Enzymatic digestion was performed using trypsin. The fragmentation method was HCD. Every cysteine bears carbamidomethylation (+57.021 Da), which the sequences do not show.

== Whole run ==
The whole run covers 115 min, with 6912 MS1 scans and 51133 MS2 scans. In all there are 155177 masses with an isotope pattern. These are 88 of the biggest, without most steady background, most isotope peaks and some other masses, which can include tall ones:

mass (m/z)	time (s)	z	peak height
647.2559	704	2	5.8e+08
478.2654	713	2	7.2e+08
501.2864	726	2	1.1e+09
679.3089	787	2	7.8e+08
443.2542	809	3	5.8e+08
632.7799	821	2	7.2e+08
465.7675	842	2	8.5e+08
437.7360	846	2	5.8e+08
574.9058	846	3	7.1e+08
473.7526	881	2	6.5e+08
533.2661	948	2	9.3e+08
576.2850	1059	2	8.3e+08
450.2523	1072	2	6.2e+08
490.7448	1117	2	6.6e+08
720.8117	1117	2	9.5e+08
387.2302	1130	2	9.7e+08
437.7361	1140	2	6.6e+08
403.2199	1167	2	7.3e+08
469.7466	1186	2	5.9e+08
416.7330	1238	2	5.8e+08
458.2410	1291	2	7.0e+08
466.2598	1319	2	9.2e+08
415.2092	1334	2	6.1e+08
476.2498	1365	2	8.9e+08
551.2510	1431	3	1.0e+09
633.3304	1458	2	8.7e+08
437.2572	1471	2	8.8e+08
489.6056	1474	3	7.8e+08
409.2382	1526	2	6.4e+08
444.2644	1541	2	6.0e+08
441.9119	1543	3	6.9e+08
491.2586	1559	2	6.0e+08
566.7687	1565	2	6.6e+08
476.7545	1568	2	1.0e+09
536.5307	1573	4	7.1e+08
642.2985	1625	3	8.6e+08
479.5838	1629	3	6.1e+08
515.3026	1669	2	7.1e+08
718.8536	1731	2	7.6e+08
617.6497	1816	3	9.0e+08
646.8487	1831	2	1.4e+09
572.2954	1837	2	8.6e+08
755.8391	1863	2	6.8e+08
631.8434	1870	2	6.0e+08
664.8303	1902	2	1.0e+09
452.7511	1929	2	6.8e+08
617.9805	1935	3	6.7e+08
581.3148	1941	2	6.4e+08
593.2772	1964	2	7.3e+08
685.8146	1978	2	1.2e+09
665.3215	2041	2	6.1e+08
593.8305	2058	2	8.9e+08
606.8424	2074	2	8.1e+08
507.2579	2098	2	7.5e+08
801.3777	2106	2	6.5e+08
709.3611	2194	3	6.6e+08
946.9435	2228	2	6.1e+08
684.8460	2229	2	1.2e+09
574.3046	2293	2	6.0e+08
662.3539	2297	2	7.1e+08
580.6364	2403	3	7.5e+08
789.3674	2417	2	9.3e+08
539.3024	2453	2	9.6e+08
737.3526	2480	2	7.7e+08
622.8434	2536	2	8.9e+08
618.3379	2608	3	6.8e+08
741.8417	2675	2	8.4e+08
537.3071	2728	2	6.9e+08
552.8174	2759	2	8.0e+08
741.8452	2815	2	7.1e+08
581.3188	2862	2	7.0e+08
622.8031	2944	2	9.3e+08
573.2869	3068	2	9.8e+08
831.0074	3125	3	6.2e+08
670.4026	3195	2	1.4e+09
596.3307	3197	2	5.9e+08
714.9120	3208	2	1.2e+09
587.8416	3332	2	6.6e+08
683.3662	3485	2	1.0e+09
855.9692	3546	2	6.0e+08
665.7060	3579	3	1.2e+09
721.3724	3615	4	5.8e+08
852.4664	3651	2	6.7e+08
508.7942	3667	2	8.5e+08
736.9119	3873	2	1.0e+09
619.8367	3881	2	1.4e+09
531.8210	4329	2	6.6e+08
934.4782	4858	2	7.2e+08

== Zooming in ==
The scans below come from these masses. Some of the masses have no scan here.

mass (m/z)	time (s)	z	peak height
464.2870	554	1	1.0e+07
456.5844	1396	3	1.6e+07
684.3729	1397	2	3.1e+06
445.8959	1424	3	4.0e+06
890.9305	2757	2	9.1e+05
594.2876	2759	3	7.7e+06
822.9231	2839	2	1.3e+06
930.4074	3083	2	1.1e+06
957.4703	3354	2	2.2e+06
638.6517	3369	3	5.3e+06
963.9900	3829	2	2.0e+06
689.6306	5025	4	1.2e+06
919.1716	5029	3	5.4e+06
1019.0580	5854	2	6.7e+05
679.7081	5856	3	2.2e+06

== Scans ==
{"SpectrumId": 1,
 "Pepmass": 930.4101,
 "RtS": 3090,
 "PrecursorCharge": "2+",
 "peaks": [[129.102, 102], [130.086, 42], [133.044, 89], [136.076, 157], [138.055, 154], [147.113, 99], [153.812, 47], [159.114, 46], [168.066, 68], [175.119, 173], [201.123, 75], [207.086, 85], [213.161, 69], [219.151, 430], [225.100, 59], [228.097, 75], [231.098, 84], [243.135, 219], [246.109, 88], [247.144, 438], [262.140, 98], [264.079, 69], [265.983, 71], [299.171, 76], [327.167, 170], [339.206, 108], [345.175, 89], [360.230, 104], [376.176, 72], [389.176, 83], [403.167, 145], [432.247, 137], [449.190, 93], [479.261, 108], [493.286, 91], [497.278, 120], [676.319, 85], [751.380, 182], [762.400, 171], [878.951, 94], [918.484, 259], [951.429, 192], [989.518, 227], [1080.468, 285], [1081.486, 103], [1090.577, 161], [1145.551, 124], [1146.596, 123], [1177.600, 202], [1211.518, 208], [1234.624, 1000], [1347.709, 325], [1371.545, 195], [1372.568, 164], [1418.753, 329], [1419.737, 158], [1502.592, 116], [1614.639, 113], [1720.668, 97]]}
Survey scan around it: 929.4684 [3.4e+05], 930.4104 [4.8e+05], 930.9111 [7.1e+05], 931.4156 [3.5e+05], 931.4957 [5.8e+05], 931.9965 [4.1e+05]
Call: FVLECMEESSSEGLDK
Conf.: 0.99
Interpreted peaks:
  129.102 y1-H2O+
  130.086 y1-NH3+
  133.044 imm C(cam)
  147.113 y1+
  219.151 a2+
  247.144 b2+
  262.140 y2+
  360.230 b3+
  403.167 int. LEC
  432.247 y4+
  951.429 y9+
  1080.468 y10+
  1211.518 y11+
  1371.545 y12+

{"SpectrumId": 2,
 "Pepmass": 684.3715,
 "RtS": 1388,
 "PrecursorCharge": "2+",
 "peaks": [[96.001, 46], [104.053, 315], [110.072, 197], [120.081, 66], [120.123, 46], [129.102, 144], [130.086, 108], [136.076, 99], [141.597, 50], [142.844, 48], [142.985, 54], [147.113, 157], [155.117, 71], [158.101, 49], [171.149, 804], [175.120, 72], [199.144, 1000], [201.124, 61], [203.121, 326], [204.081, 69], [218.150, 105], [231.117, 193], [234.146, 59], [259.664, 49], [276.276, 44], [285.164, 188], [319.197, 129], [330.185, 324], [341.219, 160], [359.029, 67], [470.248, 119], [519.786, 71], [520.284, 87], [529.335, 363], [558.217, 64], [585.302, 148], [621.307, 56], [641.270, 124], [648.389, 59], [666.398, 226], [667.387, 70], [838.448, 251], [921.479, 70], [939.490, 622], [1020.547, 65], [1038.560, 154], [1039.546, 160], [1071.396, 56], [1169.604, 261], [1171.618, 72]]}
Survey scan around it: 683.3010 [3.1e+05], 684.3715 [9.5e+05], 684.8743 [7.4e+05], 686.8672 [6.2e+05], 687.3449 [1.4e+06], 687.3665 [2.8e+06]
Call: VVMVTGDHPITAK
Conf.: 0.99
Interpreted peaks:
  104.053 imm M
  110.072 imm H
  129.102 y1-H2O+
  130.086 y1-NH3+
  147.113 y1+
  171.149 a2+
  199.144 b2+
  201.124 y2-NH3+
  203.121 int. VM-CO
  218.150 y2+
  231.117 int. VM
  319.197 y3+
  330.185 b3+
  470.248 y9++
  519.786 y10++
  520.284 y10++ iso1
  529.335 y5+
  585.302 y11++
  648.389 y6-H2O+
  666.398 y6+
  838.448 y8+
  921.479 y9-H2O+
  939.490 y9+
  1020.547 y10-H2O+
  1038.560 y10+
  1169.604 y11+

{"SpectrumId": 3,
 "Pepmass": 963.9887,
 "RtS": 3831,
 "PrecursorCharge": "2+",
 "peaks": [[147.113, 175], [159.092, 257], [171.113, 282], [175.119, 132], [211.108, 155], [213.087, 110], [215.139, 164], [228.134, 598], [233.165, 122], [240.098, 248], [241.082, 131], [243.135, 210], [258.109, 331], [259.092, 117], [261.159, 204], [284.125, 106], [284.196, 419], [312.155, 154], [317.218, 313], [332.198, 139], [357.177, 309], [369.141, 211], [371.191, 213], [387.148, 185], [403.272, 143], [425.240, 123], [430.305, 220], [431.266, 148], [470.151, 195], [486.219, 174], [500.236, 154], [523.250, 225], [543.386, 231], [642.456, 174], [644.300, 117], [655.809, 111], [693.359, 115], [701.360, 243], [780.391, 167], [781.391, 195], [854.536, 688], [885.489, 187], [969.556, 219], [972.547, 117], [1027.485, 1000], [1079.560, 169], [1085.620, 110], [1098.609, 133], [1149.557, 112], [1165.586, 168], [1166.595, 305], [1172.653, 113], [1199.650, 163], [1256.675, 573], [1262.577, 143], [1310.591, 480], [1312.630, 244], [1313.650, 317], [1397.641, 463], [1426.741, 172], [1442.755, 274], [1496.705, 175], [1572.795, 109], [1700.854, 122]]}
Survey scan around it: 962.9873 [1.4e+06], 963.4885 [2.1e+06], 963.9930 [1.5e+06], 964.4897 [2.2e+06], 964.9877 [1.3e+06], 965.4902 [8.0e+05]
Call: VALFVSPADPNDYYSLR
Conf.: 0.99
Interpreted peaks:
  171.113 b2+
  175.119 y1+
  284.125 int. PAD
  284.196 b3+
  332.198 int. ALF
  403.272 a4+
  431.266 b4+
  655.809 y11++
  701.360 y5+
  1027.485 y8+
  1310.591 y11+
  1397.641 y12+
  1496.705 y13+

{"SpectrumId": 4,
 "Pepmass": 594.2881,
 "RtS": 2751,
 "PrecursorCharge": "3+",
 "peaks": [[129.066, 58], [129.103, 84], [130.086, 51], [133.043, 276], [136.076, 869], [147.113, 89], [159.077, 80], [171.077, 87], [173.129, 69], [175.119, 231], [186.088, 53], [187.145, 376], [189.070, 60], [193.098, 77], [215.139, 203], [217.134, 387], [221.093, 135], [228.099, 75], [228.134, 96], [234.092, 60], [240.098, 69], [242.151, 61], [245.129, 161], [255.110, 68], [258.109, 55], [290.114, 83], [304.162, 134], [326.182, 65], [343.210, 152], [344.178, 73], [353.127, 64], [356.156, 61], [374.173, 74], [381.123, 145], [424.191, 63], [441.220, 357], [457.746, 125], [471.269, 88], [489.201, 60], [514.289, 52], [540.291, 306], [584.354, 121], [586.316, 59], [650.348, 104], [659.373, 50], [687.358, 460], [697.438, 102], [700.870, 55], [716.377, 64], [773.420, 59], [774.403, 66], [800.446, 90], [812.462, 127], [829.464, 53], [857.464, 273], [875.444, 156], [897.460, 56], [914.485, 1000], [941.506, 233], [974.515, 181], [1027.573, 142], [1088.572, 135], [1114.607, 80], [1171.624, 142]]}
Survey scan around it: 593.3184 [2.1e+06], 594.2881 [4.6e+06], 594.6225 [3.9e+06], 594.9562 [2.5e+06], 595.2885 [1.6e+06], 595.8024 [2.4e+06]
Call: YGCTGAGSIGGLFVHER
Conf.: 0.99
Interpreted peaks:
  129.066 int. GA
  133.043 imm C(cam)
  136.076 imm Y
  159.077 int. TG
  175.119 y1+
  186.088 int. GAG
  193.098 a2+
  221.093 b2+
  228.134 int. IGG
  304.162 y2+
  353.127 a3+
  381.123 b3+
  424.191 y3-NH3+
  441.220 y3+
  457.746 y8++
  514.289 y9++
  540.291 y4+
  586.316 y11++
  650.348 y13++
  687.358 y5+
  700.870 y14++
  800.446 y6+
  857.464 y7+
  897.460 y8-NH3+
  914.485 y8+
  1027.573 y9+
  1114.607 y10+
  1171.624 y11+

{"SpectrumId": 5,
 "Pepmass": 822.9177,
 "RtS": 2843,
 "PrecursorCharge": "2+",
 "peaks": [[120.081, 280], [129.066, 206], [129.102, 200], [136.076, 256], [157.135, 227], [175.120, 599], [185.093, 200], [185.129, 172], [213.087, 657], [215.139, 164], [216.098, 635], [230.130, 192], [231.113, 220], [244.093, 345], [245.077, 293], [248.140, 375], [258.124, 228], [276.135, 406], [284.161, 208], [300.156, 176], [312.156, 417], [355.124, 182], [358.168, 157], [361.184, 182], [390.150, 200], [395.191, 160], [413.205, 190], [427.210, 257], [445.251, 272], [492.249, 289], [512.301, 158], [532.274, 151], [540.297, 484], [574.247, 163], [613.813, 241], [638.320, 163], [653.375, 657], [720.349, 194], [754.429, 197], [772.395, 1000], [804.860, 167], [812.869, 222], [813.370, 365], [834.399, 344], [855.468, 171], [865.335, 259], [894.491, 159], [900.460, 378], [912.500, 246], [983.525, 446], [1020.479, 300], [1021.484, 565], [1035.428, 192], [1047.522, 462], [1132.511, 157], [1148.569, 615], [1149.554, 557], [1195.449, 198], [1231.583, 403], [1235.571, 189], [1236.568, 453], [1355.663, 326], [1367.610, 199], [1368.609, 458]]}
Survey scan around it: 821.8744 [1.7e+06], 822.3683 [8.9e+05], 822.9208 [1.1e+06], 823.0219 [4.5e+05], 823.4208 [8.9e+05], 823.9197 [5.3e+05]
Call: AFAHLITTGAQDELAS
Conf.: 0.99
Interpreted peaks:
  120.081 imm F
  427.210 b4+
  512.301 a5+
  540.297 b5+
  613.813 b12++
  653.375 b6+
  754.429 b7+
  855.468 b8+
  894.491 b9-H2O+
  912.500 b9+
  983.525 b10+
  1355.663 b13+

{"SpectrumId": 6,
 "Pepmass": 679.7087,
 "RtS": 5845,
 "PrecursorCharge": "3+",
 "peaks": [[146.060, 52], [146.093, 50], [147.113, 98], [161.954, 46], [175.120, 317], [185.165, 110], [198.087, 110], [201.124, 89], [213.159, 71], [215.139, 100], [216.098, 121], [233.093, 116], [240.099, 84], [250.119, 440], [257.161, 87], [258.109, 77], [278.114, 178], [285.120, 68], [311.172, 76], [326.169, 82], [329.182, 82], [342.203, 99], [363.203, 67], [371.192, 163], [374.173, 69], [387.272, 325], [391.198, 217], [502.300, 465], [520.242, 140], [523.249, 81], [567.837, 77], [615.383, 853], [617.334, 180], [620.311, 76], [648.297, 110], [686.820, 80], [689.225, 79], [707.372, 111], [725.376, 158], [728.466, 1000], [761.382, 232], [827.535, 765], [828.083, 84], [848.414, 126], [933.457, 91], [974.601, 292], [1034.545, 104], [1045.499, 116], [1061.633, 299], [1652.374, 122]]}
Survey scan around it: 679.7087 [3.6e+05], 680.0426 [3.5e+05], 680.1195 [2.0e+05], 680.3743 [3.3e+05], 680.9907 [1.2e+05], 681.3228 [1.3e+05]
Call: NYLEQLSQSFVLLDIVR
Conf.: 0.99
Interpreted peaks:
  175.120 y1+
  185.165 int. VL-CO
  198.087 int. SQ-H2O
  201.124 int. LS
  213.159 int. VL
  216.098 int. SQ
  240.099 int. EQ-H2O
  250.119 a2+
  257.161 y2-NH3+
  258.109 int. EQ
  278.114 b2+
  311.172 int. QLS-H2O
  329.182 int. QLS
  342.203 int. LLD
  363.203 a3+
  371.192 int. LEQ
  374.173 b3-NH3+
  387.272 y3+
  391.198 b3+
  502.300 y4+
  520.242 b4+
  615.383 y5+
  648.297 b5+
  728.466 y6+
  761.382 b6+
  827.535 y7+
  848.414 b7+
  974.601 y8+
  1045.499 b9-H2O+
  1061.633 y9+

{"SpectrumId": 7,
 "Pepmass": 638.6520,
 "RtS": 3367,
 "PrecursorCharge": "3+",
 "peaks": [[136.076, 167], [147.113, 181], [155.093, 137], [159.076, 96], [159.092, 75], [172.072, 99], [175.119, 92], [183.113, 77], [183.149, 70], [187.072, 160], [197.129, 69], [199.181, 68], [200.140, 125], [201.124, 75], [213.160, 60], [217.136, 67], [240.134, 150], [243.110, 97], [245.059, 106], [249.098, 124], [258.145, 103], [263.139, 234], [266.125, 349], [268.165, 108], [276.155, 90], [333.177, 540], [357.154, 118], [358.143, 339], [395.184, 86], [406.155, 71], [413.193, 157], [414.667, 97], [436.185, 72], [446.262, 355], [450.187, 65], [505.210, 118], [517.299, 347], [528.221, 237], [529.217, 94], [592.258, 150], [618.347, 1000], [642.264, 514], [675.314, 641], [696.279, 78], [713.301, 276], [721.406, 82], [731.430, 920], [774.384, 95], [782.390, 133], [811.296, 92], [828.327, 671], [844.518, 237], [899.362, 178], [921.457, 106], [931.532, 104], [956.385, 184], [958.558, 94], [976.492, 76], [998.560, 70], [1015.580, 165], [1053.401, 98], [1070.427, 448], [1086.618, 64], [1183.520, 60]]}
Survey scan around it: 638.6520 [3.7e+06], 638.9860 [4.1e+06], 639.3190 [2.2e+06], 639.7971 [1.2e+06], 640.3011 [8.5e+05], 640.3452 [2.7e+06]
Call: HQFDNADAGNLLTALGEK
Conf.: 0.99
Interpreted peaks:
  147.113 y1+
  159.076 int. AD-CO
  172.072 int. GN
  187.072 int. AD
  243.110 int. AGN
  249.098 b2-NH3+
  258.145 y2-H2O+
  266.125 b2+
  276.155 y2+
  333.177 y3+
  357.154 b6++
  395.184 b3-H2O+
  406.155 b7-NH3++
  413.193 b3+
  414.667 b7++
  446.262 y4+
  450.187 b8++
  517.299 y5+
  528.221 b4+
  592.258 b11++
  618.347 y6+
  642.264 b5+
  696.279 b6-NH3+
  713.301 b6+
  731.430 y7+
  811.296 b7-NH3+
  828.327 b7+
  844.518 y8+
  899.362 b8+
  956.385 b9+
  958.558 y9+
  998.560 y10-NH3+
  1015.580 y10+
  1053.401 b10-NH3+
  1070.427 b10+
  1086.618 y11+
  1183.520 b11+

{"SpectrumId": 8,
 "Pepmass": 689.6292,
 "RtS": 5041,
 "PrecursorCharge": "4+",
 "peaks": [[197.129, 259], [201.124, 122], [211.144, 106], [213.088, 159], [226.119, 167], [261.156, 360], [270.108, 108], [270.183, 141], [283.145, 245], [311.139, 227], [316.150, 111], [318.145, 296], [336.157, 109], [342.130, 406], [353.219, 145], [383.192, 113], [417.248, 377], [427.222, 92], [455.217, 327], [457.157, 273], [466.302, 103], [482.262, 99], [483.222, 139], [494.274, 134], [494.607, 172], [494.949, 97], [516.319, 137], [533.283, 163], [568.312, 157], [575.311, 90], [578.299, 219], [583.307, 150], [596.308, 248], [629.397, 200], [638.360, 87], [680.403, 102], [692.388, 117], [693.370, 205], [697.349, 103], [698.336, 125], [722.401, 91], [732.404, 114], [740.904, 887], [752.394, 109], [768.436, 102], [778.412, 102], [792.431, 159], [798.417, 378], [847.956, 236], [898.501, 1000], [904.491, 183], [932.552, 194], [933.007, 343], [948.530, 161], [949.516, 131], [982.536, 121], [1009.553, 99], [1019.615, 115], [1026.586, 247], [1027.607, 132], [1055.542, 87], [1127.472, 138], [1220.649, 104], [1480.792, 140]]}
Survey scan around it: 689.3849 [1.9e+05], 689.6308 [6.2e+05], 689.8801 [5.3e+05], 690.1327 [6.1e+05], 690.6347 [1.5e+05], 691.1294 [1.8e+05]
Call: ATYFLPVVGLVDPDELKPGDLVGVNK
Conf.: 0.99
Interpreted peaks:
  197.129 int. PV
  211.144 int. LP
  213.088 int. DP
  261.156 y2+
  270.108 int. PGD
  270.183 int. VGL
  283.145 int. YF-CO
  311.139 int. YF
  318.145 b3-H2O+
  336.157 b3+
  342.130 int. PDE
  353.219 int. PVVG
  383.192 int. PGDL
  417.248 y4+
  455.217 int. PDEL
  457.157 int. DPDE
  466.302 int. PVVGL
  482.262 int. PGDLV
  483.222 b4+
  494.274 y14+++
  494.607 y14+++ iso1
  516.319 y5+
  568.312 a5+
  578.299 b5-H2O+
  583.307 int. PDELK
  596.308 b5+
  629.397 y6+
  692.388 y13++
  693.370 b6+
  732.404 y14-NH3++
  740.904 y14++
  792.431 b7+
  798.417 y15++
  847.956 y16++
  898.501 y9+
  904.491 y17++
  933.007 y18++
  948.530 b9+
  982.536 y19++
  1009.553 y10-NH3+
  1026.586 y10+
  1055.542 b20-NH3++
  1480.792 y14+

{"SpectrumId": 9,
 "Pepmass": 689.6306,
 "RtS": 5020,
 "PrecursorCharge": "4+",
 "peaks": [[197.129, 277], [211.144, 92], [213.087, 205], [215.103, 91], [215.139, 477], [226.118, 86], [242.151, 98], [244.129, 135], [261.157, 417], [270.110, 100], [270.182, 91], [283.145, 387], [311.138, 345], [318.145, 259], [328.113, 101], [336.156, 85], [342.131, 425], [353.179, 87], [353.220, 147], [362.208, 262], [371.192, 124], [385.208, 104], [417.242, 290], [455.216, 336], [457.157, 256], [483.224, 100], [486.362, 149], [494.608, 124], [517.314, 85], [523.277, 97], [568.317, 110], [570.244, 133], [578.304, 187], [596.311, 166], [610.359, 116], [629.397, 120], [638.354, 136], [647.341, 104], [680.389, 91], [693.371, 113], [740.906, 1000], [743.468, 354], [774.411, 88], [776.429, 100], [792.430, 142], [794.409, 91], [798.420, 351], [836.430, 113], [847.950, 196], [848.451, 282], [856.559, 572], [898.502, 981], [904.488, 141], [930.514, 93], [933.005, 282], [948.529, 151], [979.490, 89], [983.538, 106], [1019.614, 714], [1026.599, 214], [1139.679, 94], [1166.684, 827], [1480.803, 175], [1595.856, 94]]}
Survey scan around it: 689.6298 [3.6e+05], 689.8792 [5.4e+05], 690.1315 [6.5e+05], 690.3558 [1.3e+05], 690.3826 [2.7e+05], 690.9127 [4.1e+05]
Same precursor as scan 8 and at about the same time. Shared peaks include scan 8's y9+, y10+, y14+, y14++, y15++, y16++, y17++ and y18++.
Call: ATYFLPVVGLVDPDELKPGDLVGVNK
Conf.: 0.99
Interpreted peaks:
  197.129 int. PV
  211.144 int. LP
  213.087 int. DP
  215.103 int. VD
  244.129 y2-NH3+
  261.157 y2+
  270.110 int. PGD
  270.182 int. VGL
  283.145 int. YF-CO
  311.138 int. YF
  318.145 b3-H2O+
  328.113 int. DPD
  336.156 b3+
  342.131 int. PDE
  353.220 int. PVVG
  385.208 int. GLVD
  417.242 y4+
  455.216 int. PDEL
  457.157 int. DPDE
  483.224 b4+
  568.317 a5+
  578.304 b5-H2O+
  596.311 b5+
  629.397 y6+
  693.371 b6+
  740.906 y14++
  774.411 b7-H2O+
  792.430 b7+
  798.420 y15++
  847.950 y16++
  848.451 y16++ iso1
  898.502 y9+
  904.488 y17++
  930.514 b9-H2O+
  933.005 y18++
  948.529 b9+
  1026.599 y10+
  1139.679 y11+
  1480.803 y14+

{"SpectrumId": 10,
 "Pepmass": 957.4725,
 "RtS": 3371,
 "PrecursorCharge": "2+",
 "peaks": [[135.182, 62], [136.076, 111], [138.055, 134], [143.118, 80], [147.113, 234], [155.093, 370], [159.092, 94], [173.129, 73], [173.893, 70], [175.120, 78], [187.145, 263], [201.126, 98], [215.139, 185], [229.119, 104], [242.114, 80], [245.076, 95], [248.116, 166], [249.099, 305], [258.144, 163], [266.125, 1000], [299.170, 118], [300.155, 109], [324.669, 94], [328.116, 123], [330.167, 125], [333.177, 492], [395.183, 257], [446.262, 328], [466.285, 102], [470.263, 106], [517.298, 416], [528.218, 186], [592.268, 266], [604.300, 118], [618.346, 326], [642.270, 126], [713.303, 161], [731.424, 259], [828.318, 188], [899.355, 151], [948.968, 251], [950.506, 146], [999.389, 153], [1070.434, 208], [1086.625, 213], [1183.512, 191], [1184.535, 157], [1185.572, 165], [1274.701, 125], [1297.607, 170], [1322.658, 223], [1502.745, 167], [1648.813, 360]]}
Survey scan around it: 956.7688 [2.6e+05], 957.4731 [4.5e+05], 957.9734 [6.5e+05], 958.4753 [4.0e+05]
Same neutral mass as scan 7, in a different charge state and at about the same time. Recurring here: scan 7's b11++, y1+, y3+, y4+, y5+, y6+, y7+ and y11+.
Call: HQFDNADAGNLLTALGEK
Conf.: 0.99
Interpreted peaks:
  147.113 y1+
  187.145 int. LT-CO
  215.139 int. LT
  248.116 b2-H2O+
  249.099 b2-NH3+
  258.144 y2-H2O+
  266.125 b2+
  300.155 int. LGE
  333.177 y3+
  395.183 b3-H2O+
  446.262 y4+
  517.298 y5+
  528.218 b4+
  592.268 b11++
  618.346 y6+
  642.270 b5+
  713.303 b6+
  731.424 y7+
  828.318 b7+
  899.355 b8+
  948.968 precursor-NH3++
  1070.434 b10+
  1086.625 y11+
  1183.512 b11+
  1648.813 y16+

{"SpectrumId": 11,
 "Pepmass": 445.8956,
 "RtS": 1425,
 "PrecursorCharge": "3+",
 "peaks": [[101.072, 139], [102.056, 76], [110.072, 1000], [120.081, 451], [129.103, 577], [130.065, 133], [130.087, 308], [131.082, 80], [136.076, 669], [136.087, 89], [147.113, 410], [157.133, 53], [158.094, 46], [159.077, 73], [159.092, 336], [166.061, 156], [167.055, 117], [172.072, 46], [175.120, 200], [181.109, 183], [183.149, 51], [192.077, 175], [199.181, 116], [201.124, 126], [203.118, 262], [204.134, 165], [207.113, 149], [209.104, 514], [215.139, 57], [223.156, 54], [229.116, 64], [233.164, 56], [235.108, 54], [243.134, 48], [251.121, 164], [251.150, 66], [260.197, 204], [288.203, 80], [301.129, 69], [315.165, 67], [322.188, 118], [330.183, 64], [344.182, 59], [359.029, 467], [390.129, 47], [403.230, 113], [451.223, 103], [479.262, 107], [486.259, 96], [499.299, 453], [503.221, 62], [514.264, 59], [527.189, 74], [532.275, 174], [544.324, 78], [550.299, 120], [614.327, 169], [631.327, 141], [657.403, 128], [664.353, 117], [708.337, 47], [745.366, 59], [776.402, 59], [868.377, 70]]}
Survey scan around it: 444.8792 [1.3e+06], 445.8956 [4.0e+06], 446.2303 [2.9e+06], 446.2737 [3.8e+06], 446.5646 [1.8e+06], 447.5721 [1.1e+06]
Call: AHLEVHYQ(-nh3)DLK
Conf.: 0.70
Interpreted peaks:
  102.056 imm E
  110.072 imm H
  129.103 y1-H2O+
  130.087 y1-NH3+
  136.076 imm Y
  147.113 y1+
  181.109 a2+
  209.104 b2+
  260.197 y2+
  322.188 b3+
  344.182 b6++
  390.129 int. YQ(-nh3)D
  479.262 int. HLEV
  486.259 y4+
  527.189 int. HYQ(-nh3)D
  550.299 b5+

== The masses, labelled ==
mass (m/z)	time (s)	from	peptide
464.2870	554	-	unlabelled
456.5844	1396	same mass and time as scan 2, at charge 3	VVMVTGDHPITAK
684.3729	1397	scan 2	VVMVTGDHPITAK
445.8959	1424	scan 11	AHLEVHYQ(-nh3)DLK (uncertain)
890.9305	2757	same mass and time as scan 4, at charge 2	YGCTGAGSIGGLFVHER
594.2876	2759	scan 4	YGCTGAGSIGGLFVHER
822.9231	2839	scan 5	AFAHLITTGAQDELAS
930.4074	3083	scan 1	FVLECMEESSSEGLDK
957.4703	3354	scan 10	HQFDNADAGNLLTALGEK
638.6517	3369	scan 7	HQFDNADAGNLLTALGEK
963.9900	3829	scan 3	VALFVSPADPNDYYSLR
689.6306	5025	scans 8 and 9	ATYFLPVVGLVDPDELKPGDLVGVNK
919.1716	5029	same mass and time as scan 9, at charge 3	ATYFLPVVGLVDPDELKPGDLVGVNK
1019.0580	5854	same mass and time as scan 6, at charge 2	NYLEQLSQSFVLLDIVR
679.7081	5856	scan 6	NYLEQLSQSFVLLDIVR